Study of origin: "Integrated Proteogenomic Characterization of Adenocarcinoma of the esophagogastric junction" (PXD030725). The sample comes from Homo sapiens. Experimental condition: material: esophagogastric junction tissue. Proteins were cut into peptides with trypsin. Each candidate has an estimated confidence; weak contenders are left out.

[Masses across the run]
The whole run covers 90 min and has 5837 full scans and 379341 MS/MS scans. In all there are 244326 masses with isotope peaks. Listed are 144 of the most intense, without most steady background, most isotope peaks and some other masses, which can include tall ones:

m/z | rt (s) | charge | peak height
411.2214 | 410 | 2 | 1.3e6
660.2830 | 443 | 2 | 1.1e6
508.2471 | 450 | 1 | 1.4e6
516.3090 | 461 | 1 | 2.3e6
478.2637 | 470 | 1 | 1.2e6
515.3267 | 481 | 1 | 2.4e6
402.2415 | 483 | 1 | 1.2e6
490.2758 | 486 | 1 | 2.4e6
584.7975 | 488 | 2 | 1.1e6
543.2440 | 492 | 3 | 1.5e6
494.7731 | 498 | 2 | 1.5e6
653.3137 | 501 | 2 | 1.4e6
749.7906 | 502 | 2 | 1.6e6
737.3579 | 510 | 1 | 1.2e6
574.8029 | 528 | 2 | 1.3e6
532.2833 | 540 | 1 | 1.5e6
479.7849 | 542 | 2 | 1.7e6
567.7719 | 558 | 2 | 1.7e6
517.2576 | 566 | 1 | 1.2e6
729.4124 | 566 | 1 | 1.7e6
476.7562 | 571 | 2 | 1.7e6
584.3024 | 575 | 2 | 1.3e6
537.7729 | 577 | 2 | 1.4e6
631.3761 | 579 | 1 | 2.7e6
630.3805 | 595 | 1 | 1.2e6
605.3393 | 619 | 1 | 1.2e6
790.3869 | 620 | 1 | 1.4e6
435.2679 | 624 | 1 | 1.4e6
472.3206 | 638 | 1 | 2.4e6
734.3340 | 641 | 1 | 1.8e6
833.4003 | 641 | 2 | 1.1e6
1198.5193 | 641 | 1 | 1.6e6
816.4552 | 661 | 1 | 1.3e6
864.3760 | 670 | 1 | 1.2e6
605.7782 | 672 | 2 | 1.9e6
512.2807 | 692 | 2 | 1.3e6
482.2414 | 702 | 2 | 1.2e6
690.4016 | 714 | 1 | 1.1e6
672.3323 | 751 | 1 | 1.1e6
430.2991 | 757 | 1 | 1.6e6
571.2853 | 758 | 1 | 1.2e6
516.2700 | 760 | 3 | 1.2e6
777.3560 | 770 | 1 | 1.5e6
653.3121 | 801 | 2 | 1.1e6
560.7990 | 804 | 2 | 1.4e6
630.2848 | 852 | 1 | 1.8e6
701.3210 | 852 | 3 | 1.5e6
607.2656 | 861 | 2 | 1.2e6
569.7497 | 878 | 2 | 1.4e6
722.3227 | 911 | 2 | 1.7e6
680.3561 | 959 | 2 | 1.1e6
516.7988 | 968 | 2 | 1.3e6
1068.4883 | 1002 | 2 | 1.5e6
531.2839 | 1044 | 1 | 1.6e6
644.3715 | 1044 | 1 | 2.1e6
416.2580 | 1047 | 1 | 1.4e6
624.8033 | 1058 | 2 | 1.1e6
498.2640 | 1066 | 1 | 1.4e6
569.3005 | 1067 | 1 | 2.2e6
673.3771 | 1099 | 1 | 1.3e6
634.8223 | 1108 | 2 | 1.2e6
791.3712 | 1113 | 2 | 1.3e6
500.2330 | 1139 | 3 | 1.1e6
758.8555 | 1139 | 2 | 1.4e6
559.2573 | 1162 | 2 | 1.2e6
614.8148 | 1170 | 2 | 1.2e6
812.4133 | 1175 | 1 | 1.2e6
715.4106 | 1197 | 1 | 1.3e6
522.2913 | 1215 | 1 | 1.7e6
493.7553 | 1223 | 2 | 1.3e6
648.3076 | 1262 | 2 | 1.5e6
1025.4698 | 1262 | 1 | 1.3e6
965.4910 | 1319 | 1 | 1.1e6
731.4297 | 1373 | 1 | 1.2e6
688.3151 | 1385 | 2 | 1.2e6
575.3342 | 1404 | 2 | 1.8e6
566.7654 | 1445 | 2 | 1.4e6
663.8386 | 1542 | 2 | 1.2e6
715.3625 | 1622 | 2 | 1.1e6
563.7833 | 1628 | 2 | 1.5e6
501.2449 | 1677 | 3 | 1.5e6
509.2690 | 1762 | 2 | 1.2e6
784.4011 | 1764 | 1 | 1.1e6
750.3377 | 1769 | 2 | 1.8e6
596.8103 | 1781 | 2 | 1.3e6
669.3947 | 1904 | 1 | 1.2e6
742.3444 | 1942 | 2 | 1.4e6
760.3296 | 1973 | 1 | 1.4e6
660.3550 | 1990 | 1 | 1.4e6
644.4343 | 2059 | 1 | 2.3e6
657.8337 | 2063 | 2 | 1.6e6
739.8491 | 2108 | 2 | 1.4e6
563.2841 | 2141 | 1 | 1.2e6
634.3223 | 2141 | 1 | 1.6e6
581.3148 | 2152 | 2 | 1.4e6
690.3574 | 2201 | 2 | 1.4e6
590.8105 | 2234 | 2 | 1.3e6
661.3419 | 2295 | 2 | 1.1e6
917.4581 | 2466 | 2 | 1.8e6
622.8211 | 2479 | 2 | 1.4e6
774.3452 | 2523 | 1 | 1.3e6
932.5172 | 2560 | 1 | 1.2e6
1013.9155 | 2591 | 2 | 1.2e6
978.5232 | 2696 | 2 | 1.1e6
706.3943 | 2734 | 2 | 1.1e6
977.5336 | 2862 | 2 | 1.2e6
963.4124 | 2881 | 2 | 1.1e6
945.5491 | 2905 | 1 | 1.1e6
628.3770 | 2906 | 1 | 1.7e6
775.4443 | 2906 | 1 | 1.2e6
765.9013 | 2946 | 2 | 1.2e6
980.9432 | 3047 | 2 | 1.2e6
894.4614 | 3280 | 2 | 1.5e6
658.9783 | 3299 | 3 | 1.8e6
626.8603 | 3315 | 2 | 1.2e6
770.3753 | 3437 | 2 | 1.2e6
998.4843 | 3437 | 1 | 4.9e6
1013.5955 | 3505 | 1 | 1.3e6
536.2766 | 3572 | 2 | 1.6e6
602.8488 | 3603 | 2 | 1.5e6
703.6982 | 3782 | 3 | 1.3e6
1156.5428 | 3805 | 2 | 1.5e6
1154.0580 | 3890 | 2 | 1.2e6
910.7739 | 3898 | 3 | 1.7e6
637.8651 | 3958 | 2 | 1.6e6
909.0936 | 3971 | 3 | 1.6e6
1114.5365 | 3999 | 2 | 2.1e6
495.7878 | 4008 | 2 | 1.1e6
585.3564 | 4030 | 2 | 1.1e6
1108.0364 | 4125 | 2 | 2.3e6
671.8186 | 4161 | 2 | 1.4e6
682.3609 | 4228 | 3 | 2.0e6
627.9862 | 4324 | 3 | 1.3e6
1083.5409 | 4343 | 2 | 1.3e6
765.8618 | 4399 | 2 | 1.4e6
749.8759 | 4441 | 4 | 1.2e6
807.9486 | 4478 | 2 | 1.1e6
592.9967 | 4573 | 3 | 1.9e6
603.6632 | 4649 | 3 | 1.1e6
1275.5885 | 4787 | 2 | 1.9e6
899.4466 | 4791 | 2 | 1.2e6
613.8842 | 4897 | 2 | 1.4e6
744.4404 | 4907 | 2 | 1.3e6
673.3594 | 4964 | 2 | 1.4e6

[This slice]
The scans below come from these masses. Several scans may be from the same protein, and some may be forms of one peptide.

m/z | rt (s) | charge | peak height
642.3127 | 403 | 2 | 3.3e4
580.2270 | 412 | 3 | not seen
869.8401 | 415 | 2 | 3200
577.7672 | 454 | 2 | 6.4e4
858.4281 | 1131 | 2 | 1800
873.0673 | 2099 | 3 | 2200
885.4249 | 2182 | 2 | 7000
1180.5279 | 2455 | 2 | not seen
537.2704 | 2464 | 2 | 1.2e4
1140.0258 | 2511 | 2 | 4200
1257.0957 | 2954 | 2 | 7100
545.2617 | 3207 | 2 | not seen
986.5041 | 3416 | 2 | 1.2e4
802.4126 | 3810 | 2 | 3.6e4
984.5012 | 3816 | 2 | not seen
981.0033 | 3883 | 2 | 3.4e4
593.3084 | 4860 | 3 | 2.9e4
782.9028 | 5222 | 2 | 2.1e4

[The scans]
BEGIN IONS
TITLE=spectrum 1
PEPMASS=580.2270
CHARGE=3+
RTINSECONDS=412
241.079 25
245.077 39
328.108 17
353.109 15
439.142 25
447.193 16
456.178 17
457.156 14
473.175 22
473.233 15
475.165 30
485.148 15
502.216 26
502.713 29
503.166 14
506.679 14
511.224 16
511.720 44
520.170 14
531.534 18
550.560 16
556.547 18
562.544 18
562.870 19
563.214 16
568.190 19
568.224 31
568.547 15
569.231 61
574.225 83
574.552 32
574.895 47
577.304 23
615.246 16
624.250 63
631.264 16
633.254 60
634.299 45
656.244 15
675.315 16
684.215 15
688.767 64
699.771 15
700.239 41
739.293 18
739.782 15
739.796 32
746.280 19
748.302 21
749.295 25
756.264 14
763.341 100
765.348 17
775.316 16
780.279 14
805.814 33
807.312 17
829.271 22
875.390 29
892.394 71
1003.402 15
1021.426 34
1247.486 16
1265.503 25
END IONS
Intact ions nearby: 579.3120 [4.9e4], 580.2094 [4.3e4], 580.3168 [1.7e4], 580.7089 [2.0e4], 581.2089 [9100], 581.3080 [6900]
Top hit: QDTEEDEEEDEKDK - firm
Source protein: Nuclear migration protein nudC (NUDC, Q9Y266)
What each peak is: 245.077 -> internal ED, 328.108 -> b3-NH3, 456.178 -> b4-H2O, 457.156 -> b4-NH3, 475.165 -> internal DTEE, 502.216 -> y8-H2O++, 502.713 -> y8-NH3++, 503.166 -> internal EEDE, 511.224 -> y8++, 574.225 -> precursor-H2O+++, 574.552 -> precursor-NH3+++, 624.250 -> y10-H2O++, 633.254 -> y10++, 634.299 -> y5, 688.767 -> y11-H2O++, 700.239 -> b6-H2O, 739.293 -> y12-H2O++, 739.782 -> y12-NH3++, 739.796 -> y12-H2O++ 13C, 748.302 -> y12++, 763.341 -> y6, 805.814 -> y13++, 829.271 -> b7-H2O, 892.394 -> y7, 1003.402 -> y8-H2O, 1021.426 -> y8, 1247.486 -> y10-H2O, 1265.503 -> y10

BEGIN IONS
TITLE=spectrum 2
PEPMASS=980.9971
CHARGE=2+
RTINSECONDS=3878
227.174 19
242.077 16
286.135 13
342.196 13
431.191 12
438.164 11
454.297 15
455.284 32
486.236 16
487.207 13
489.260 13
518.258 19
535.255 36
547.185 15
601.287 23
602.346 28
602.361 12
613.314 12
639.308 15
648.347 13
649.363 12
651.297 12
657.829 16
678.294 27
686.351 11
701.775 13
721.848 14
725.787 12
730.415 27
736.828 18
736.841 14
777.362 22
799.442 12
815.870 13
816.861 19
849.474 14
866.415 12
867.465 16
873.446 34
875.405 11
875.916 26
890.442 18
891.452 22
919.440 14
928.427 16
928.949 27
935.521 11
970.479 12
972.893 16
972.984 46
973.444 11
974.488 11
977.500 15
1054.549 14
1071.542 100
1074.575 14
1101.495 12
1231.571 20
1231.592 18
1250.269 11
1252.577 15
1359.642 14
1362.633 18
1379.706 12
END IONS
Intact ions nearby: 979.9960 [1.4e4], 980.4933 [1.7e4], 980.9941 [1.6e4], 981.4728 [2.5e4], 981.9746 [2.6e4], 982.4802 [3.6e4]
Top hit: VLLEFQC[+57.0215]PTPQIC[+57.0215]VEK - firm
Source protein: Choline transporter-like protein 2 (SLC44A2, Q8IWA5)
What each peak is: 455.284 -> b4, 518.258 -> internal LEFQ, 535.255 -> y4, 602.361 -> b5, 648.347 -> y5, 730.415 -> b6, 866.415 -> y14-NH3++, 873.446 -> y7, 890.442 -> b7, 970.479 -> b8-NH3, 974.488 -> y8, 1071.542 -> y9, 1231.571 -> y10, 1359.642 -> y11

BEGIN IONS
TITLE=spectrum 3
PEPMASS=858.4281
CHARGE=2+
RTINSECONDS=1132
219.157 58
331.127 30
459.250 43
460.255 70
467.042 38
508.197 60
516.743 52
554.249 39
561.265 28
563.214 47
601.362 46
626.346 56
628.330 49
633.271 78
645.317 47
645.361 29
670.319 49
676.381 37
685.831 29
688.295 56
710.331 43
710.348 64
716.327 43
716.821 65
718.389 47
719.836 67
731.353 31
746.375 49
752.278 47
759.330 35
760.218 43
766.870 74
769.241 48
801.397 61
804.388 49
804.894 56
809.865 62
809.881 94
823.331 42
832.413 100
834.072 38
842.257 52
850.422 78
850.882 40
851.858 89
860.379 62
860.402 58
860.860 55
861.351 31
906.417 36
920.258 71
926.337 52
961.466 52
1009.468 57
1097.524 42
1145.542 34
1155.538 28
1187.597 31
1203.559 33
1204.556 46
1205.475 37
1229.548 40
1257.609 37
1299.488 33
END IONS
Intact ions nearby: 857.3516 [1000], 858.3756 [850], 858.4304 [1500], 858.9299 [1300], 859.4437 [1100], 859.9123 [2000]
Top hit: LALSQN[+0.9840]QQSSGAAGPTGK - speculative; else LALSQNQQ[+0.9840]SSGAAGPTGK - speculative
Source protein: Luc7-like protein 3 (LUC7L3, O95232), if the peptide is right
What each peak is (best match): 459.250 -> y5, 628.330 -> b6, 832.413 -> y10, 1097.524 -> b11-H2O, 1203.559 -> y13, 1204.556 -> y13 13C, 1257.609 -> b13

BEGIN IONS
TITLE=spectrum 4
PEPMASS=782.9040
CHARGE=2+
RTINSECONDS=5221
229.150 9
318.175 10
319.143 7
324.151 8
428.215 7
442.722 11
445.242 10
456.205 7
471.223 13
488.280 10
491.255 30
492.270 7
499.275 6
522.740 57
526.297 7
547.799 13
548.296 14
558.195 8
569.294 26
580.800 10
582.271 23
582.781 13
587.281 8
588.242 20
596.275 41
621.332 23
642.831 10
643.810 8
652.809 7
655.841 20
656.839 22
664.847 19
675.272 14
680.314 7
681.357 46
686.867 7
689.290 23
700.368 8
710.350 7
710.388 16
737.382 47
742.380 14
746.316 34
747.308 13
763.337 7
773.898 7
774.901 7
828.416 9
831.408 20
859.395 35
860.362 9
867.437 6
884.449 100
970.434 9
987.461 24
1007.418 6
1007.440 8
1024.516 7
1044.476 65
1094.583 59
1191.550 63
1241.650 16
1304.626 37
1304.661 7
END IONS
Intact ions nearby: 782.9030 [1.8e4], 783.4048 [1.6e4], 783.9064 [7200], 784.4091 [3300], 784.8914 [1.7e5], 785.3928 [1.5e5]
Top hit: KPDDLPAFPLFSAF - firm
Source protein: Choline transporter-like protein 2 (SLC44A2, Q8IWA5)
What each peak is: 324.151 -> y3, 428.215 -> a4, 442.722 -> b8++, 445.242 -> internal PLFS, 456.205 -> b4, 471.223 -> y4, 491.255 -> b9++, 547.799 -> b10++, 548.296 -> b10++ 13C, 569.294 -> b5, 621.332 -> b11++, 655.841 -> b12-H2O++, 664.847 -> b12++, 681.357 -> y6, 700.368 -> b13++, 737.382 -> b7, 773.898 -> precursor-H2O++, 828.416 -> y7, 867.437 -> b8-NH3, 884.449 -> b8, 1094.583 -> b10, 1241.650 -> b11

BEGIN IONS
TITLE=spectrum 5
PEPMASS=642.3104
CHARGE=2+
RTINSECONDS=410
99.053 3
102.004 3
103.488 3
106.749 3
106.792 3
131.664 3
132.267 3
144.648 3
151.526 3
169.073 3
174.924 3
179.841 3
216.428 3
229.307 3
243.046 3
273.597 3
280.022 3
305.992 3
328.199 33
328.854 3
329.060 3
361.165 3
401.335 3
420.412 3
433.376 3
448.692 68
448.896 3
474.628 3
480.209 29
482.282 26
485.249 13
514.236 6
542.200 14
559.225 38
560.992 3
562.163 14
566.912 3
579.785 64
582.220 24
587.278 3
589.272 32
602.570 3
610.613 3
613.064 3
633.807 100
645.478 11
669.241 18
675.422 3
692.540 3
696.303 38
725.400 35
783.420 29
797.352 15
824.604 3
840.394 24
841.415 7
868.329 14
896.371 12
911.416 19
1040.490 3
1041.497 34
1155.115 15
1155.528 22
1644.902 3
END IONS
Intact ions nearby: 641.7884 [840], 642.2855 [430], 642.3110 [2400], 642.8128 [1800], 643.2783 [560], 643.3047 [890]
Top hit: KDAEN[+0.9840]HEAQLK - tentative
Source protein: Nuclear migration protein nudC (NUDC, Q9Y266), if the peptide is right
What each peak is: 448.692 -> b8++, 542.200 -> b5-NH3, 559.225 -> b5, 633.807 -> precursor-NH3++, 696.303 -> b6, 725.400 -> y6, 896.371 -> b8, 1040.490 -> y9, 1155.528 -> y10

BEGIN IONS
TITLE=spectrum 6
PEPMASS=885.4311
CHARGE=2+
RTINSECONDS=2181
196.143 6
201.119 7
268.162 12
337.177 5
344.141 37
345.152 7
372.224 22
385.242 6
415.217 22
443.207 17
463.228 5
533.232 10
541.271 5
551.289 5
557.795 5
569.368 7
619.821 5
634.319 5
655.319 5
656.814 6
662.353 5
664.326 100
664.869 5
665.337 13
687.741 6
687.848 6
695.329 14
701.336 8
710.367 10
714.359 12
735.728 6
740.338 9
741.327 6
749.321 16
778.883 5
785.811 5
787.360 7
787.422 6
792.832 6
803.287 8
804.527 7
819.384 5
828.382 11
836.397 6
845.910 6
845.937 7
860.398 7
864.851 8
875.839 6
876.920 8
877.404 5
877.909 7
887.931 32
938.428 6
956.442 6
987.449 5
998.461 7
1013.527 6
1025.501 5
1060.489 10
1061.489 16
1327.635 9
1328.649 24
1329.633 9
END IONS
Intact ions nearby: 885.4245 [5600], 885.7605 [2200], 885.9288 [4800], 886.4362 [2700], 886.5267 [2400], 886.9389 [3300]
Top hit: VDEVPGLSGQSDDVPAGK - good
Source protein: Breast carcinoma-amplified sequence 1 (BCAS1, O75363)
What each peak is: 268.162 -> internal PGL, 344.141 -> b3, 372.224 -> y4, 415.217 -> a4, 443.207 -> b4, 655.319 -> y14-H2O++, 664.326 -> y14++, 701.336 -> y7, 710.367 -> b7, 836.397 -> b9-H2O, 876.920 -> precursor-NH3++, 956.442 -> y10-NH3, 1060.489 -> y11, 1327.635 -> y14

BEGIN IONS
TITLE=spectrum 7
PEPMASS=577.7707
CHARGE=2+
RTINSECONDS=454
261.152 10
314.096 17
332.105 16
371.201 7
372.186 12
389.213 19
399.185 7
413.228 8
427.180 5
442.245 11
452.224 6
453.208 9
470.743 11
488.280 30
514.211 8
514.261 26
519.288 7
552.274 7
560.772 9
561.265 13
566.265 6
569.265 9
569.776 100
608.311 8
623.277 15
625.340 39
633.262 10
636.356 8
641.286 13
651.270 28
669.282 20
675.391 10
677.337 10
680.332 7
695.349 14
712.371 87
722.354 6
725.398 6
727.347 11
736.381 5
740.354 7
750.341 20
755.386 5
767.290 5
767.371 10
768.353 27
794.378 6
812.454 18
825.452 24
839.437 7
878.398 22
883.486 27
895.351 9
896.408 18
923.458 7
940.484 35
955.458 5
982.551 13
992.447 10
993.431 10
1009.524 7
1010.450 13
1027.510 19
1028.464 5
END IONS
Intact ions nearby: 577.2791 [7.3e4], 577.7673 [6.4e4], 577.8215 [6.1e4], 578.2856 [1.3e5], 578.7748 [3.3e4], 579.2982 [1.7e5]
Top hit: DAENHEAQLK - good
Source protein: Nuclear migration protein nudC (NUDC, Q9Y266)
What each peak is: 569.265 -> precursor-NH3++, 725.398 -> y6, 767.290 -> b7, 839.437 -> y7, 895.351 -> b8

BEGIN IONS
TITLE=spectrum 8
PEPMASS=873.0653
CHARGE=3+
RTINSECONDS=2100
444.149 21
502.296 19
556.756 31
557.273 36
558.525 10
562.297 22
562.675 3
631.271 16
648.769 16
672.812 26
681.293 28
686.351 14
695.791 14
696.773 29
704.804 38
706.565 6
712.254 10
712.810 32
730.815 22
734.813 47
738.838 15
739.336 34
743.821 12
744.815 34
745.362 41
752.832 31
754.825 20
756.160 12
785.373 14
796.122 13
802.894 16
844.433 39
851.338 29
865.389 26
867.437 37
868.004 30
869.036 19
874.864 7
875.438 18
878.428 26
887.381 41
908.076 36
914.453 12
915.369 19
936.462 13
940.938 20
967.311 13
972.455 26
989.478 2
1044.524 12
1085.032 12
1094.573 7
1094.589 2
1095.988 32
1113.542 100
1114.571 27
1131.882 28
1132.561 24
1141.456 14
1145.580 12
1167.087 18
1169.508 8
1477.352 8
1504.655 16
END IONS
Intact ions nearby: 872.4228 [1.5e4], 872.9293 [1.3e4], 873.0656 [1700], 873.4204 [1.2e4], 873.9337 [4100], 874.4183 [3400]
Top hit: EKEGQELGTADC[+57.0215]SVPGDPEGLETAK - tentative
Source protein: Breast carcinoma-amplified sequence 1 (BCAS1, O75363), if the peptide is right
What each peak is: 557.273 -> y11++, 743.821 -> b14-H2O++, 752.832 -> b14++, 844.433 -> y8, 865.389 -> y17-NH3++, 887.381 -> b17++, 972.455 -> b9, 1113.542 -> y11, 1504.655 -> b14

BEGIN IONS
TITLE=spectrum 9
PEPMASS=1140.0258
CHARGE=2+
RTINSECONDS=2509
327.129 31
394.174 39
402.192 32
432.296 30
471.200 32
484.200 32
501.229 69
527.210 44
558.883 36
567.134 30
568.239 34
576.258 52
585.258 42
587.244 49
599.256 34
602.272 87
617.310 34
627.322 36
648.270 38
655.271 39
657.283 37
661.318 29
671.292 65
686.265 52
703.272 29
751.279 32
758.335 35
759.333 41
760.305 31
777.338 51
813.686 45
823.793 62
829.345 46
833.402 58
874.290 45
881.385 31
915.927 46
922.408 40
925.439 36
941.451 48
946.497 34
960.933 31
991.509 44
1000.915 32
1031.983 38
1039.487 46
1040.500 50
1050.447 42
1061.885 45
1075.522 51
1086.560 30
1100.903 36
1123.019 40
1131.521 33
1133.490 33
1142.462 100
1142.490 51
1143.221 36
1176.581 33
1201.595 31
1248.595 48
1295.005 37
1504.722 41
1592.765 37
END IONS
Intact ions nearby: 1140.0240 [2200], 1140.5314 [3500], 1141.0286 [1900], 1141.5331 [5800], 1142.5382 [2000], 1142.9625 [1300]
Top hit: TDNVATSSPETTEISAVADAN[+0.9840]GK - tentative
Source protein: Breast carcinoma-amplified sequence 1 (BCAS1, O75363), if the peptide is right
What each peak is: 484.200 -> b5-NH3, 501.229 -> b5, 576.258 -> y6, 585.258 -> b6-NH3, 602.272 -> b6, 671.292 -> b7-H2O, 758.335 -> b8-H2O, 833.402 -> y9, 925.439 -> y19++, 946.497 -> y10, 1031.983 -> y21++, 1075.522 -> y11, 1131.521 -> precursor-NH3++, 1176.581 -> y12

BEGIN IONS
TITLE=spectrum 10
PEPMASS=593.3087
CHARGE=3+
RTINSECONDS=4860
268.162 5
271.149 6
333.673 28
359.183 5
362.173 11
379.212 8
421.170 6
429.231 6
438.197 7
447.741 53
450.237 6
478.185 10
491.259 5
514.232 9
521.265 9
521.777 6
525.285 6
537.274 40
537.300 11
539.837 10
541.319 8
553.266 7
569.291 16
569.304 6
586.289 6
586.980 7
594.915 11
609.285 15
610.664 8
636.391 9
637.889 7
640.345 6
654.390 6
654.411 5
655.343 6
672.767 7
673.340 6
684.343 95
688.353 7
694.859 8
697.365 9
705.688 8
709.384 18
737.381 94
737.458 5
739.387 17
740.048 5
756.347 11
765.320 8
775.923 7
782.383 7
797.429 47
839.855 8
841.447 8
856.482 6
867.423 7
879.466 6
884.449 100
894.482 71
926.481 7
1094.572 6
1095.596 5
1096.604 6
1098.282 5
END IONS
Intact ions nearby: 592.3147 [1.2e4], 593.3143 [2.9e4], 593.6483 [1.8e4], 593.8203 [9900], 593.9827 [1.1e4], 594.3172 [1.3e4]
Against scan 4, the neutral mass is about 213.11 Da heavier. Recurring here: that scan's b5, b7, b8, b9++ and b10. Shifted by that mass: scan 4's y3 to 537.274 (y5 here), y4 to 684.343 (y6 here), y6 to 894.482 (y8 here).
Top hit: KPDDLPAFPLFSAFGR - firm
Source protein: Choline transporter-like protein 2 (SLC44A2, Q8IWA5)
What each peak is: 333.673 -> b6++, 379.212 -> y3, 438.197 -> b4-H2O, 447.741 -> y8++, 450.237 -> y4, 491.259 -> b9++, 537.274 -> y5, 569.291 -> b5, 609.285 -> internal PDDLPA, 684.343 -> y6, 709.384 -> a7, 737.381 -> b7, 797.429 -> y7, 867.423 -> b8-NH3, 884.449 -> b8, 894.482 -> y8, 1094.572 -> b10

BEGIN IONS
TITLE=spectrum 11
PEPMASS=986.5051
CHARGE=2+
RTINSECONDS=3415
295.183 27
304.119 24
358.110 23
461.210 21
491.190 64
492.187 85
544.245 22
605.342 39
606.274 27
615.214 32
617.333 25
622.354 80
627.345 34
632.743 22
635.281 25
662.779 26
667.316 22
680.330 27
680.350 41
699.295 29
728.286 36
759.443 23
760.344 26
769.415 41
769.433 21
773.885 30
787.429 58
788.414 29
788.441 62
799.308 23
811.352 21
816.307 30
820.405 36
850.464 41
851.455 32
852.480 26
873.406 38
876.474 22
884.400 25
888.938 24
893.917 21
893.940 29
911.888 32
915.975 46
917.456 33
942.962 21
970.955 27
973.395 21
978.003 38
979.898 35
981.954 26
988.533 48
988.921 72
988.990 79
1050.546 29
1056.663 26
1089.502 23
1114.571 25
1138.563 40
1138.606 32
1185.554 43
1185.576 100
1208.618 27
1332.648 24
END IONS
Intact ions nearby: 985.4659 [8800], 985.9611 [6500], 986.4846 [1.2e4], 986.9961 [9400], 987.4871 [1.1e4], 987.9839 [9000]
Top hit: no peptide assigned

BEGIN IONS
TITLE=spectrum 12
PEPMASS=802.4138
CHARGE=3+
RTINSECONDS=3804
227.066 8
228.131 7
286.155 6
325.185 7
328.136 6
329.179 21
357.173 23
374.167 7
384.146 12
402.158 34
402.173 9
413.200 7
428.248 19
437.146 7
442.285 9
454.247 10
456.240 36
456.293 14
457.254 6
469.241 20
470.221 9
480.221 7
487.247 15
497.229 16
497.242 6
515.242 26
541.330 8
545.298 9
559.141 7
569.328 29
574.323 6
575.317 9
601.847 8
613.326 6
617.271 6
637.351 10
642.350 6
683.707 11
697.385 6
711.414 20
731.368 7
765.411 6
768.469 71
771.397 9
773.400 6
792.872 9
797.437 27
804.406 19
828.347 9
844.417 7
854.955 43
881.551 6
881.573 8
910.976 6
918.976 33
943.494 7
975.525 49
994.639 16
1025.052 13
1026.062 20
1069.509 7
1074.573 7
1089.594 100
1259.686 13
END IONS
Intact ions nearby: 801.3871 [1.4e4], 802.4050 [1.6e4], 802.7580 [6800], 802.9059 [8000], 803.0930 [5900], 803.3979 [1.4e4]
Top hit: GVAEVLQDGDC[+57.0215]PAVLIPSKPLAR - good
Source protein: Choline transporter-like protein 2 (SLC44A2, Q8IWA5)
What each peak is: 228.131 -> b3, 329.179 -> a4, 357.173 -> b4, 428.248 -> a5, 456.240 -> b5, 456.293 -> y4, 541.330 -> a6, 569.328 -> b6, 697.385 -> b7, 711.414 -> y13++, 768.469 -> y7, 797.437 -> y15++, 854.955 -> y16++, 881.551 -> y8, 918.976 -> y17++, 975.525 -> y18++, 994.639 -> y9, 1025.052 -> y19++, 1089.594 -> y20++
Probable co-eluting peptide: DGTAGIPNLQLYDVK (2+, m/z 802.42): 402.158 -> b5, 515.242 -> b6, 637.351 -> y5, 765.411 -> y6, 1259.686 -> y11

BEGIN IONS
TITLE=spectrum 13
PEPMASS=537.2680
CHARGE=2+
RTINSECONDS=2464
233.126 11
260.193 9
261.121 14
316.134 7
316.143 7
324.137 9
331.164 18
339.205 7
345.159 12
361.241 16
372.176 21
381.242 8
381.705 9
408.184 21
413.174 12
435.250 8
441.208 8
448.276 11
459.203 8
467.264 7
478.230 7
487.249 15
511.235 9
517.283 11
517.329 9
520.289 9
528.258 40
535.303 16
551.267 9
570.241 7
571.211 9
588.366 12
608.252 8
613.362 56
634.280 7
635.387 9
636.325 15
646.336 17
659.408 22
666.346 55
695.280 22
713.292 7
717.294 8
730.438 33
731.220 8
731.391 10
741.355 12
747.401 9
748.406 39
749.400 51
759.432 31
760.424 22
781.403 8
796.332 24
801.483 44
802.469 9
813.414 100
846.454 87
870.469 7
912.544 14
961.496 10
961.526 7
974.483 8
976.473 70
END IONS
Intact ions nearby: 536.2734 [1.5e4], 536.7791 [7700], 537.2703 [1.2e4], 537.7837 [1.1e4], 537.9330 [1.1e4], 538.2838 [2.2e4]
Top hit: PYFMSSTLK - firm
Source protein: Choline transporter-like protein 2 (SLC44A2, Q8IWA5)
What each peak is: 233.126 -> a2, 260.193 -> y2, 261.121 -> b2, 361.241 -> y3, 408.184 -> b3, 448.276 -> y4, 528.258 -> precursor-H2O++, 535.303 -> y5, 608.252 -> b5-H2O, 666.346 -> y6, 695.280 -> b6-H2O, 713.292 -> b6, 796.332 -> b7-H2O, 813.414 -> y7, 976.473 -> y8

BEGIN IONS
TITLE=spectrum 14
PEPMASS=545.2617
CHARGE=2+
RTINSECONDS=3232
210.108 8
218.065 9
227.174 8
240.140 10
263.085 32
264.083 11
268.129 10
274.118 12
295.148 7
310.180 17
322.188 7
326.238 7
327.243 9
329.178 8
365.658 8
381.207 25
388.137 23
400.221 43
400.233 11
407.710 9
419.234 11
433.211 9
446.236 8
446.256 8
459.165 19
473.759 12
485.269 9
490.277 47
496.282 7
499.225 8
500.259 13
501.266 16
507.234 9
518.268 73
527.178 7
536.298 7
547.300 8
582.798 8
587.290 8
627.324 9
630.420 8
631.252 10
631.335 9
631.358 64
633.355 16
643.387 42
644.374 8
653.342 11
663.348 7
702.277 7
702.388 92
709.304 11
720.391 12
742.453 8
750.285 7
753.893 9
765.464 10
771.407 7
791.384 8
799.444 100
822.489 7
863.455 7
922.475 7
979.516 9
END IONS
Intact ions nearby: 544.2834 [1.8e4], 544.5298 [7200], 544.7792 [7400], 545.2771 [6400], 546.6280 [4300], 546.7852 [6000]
Top hit: C[+39.9949]FPAIHAYK - good
Source protein: Choline transporter-like protein 2 (SLC44A2, Q8IWA5)
What each peak is: 263.085 -> a2, 310.180 -> y2, 381.207 -> y3, 388.137 -> b3, 400.221 -> y7++, 419.234 -> internal PAIH, 459.165 -> b4, 473.759 -> y8++, 490.277 -> internal PAIHA, 500.259 -> y4-H2O, 518.268 -> y4, 631.358 -> y5, 702.388 -> y6, 709.304 -> b6, 799.444 -> y7

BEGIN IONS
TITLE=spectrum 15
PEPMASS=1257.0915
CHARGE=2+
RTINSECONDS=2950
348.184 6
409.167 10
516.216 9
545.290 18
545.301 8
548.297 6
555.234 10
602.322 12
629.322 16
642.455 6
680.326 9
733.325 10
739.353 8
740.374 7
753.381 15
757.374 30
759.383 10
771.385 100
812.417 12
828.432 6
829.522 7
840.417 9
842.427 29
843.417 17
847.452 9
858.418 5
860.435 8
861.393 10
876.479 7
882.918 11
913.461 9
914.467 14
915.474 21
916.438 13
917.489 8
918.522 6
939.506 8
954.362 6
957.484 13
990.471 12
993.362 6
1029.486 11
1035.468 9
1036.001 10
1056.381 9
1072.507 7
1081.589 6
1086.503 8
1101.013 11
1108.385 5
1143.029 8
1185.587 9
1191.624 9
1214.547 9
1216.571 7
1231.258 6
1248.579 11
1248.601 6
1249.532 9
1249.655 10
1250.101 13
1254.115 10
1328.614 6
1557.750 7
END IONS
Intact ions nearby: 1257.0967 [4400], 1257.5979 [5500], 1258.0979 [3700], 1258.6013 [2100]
Top hit: EVESALQTVDLNEGDAAPEPTEAK - firm
Source protein: Breast carcinoma-amplified sequence 1 (BCAS1, O75363)
What each peak is: 545.290 -> y5, 629.322 -> b6, 739.353 -> b7-H2O, 753.381 -> y7-H2O, 757.374 -> b7, 771.385 -> y7, 840.417 -> b8-H2O, 842.427 -> y8, 858.418 -> b8, 913.461 -> y9, 957.484 -> b9, 990.471 -> y19-H2O++, 1072.507 -> b10, 1143.029 -> y22++, 1185.587 -> b11, 1214.547 -> y12, 1248.579 -> precursor-NH3++, 1328.614 -> y13

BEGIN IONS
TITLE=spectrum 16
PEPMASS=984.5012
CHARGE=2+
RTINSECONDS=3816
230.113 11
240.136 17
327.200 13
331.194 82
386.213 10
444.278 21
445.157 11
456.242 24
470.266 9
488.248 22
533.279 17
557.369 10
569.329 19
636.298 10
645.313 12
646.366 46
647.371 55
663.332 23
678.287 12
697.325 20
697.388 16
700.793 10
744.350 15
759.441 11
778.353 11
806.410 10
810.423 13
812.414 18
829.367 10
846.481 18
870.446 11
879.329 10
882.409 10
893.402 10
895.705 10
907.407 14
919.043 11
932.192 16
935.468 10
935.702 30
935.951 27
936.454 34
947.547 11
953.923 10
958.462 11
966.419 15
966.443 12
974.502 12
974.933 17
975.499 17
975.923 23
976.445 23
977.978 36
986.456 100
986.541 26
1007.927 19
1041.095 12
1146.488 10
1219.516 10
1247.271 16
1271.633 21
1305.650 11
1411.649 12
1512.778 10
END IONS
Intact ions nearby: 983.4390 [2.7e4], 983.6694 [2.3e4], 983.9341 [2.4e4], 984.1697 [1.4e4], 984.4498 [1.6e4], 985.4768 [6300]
Relative to scan 12, this peptide measures about 437.23 Da lighter. Recurring here: that scan's b5, b6 and b7.
Top hit: GVAEVLQDGDC[+57.0215]PAVLIPSK - fair
Source protein: Choline transporter-like protein 2 (SLC44A2, Q8IWA5), if the peptide is right
What each peak is: 331.194 -> y3, 444.278 -> y4, 456.242 -> b5, 557.369 -> y5, 569.329 -> b6, 697.388 -> b7, 806.410 -> y15++, 812.414 -> b8, 966.443 -> b10-H2O, 975.499 -> precursor-H2O++, 1271.633 -> y12, 1411.649 -> b14, 1512.778 -> y14

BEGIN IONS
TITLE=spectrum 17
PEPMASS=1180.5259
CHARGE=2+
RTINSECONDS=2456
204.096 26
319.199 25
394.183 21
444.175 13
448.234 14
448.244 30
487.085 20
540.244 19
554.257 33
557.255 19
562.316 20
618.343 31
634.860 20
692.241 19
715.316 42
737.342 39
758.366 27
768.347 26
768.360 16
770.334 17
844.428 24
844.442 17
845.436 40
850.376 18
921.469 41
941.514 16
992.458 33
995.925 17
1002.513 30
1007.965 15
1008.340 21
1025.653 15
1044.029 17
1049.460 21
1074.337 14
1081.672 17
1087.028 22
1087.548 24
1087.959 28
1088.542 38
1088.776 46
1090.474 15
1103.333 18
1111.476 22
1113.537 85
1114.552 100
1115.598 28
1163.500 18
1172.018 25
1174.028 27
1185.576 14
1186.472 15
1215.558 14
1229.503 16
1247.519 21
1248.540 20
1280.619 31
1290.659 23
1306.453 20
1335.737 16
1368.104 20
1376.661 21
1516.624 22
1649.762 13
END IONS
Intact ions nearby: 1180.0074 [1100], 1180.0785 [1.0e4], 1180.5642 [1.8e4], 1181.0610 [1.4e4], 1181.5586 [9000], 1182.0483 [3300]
Top hit: EGQELGTADC[+57.0215]SVPGDPEGLETAK - good
Source protein: Breast carcinoma-amplified sequence 1 (BCAS1, O75363)
What each peak is: 319.199 -> y3, 444.175 -> b4, 448.244 -> y4, 557.255 -> b5, 618.343 -> y6, 715.316 -> b7, 768.347 -> b8-H2O, 844.442 -> y8, 1113.537 -> y11, 1172.018 -> precursor-NH3++, 1229.503 -> b12-H2O, 1247.519 -> b12, 1516.624 -> b15

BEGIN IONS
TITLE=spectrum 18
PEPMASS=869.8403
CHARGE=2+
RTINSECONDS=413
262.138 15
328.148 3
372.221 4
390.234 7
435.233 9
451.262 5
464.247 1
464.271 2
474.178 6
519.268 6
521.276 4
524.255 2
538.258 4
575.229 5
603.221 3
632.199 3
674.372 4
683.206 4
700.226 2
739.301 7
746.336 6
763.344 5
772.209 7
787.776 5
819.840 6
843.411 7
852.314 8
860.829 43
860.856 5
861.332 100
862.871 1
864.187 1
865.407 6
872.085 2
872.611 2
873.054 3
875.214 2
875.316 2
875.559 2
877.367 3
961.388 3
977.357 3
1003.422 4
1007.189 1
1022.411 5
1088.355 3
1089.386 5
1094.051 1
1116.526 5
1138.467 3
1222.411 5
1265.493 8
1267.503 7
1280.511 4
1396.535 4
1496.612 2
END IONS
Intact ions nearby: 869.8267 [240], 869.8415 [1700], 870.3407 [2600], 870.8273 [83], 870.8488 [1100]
Top hit: QDTEEDEEEDEKDK - good
Source protein: Nuclear migration protein nudC (NUDC, Q9Y266)
What each peak is: 262.138 -> y2, 372.221 -> y3-H2O, 390.234 -> y3, 474.178 -> b4, 519.268 -> y4, 575.229 -> a5, 603.221 -> b5, 700.226 -> b6-H2O, 739.301 -> y12-H2O++, 763.344 -> y6, 787.776 -> b13-H2O++, 860.829 -> precursor-H2O++, 861.332 -> precursor-NH3++, 1003.422 -> y8-H2O, 1088.355 -> b9-NH3, 1265.493 -> y10

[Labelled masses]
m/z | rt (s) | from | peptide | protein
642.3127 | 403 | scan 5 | KDAEN[+0.9840]HEAQLK (uncertain) | NUDC, if the peptide is right
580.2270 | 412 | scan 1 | QDTEEDEEEDEKDK | NUDC
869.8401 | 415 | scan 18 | QDTEEDEEEDEKDK | NUDC
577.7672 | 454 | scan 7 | DAENHEAQLK | NUDC
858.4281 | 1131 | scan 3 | LALSQN[+0.9840]QQSSGAAGPTGK (only a guess) | LUC7L3, if the peptide is right
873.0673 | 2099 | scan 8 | EKEGQELGTADC[+57.0215]SVPGDPEGLETAK (uncertain) | BCAS1, if the peptide is right
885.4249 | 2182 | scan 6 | VDEVPGLSGQSDDVPAGK | BCAS1
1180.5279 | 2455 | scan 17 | EGQELGTADC[+57.0215]SVPGDPEGLETAK | BCAS1
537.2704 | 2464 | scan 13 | PYFMSSTLK | SLC44A2
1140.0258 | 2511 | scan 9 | TDNVATSSPETTEISAVADAN[+0.9840]GK (only a guess) | BCAS1, if the peptide is right
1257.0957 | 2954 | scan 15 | EVESALQTVDLNEGDAAPEPTEAK | BCAS1
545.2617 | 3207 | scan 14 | C[+39.9949]FPAIHAYK | SLC44A2
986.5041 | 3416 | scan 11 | unknown | -
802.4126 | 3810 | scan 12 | GVAEVLQDGDC[+57.0215]PAVLIPSKPLAR | SLC44A2
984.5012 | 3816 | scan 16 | GVAEVLQDGDC[+57.0215]PAVLIPSK (uncertain) | SLC44A2, if the peptide is right
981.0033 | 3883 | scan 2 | VLLEFQC[+57.0215]PTPQIC[+57.0215]VEK | SLC44A2
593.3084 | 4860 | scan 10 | KPDDLPAFPLFSAFGR | SLC44A2
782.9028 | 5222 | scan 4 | KPDDLPAFPLFSAF | SLC44A2

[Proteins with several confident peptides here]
- Scans 1, 7 and 18: 2 peptides of Nuclear migration protein nudC (NUDC, Q9Y266). These scans cover residues 124-133 and 143-156 of its 331 residues. Scan 5 may belong here too.
- Scans 2, 4, 10, 12, 13 and 14: 6 peptides of Choline transporter-like protein 2 (SLC44A2, Q8IWA5). These scans cover residues 100-115, 148-170, 172-180, 481-496 and 685-693 of its 706 residues. Scan 16 may belong here too.
- Scans 6, 15 and 17: 3 peptides of Breast carcinoma-amplified sequence 1 (BCAS1, O75363). These scans cover residues 224-241, 250-272 and 408-431 of its 584 residues. Scans 8 and 9 may belong here too.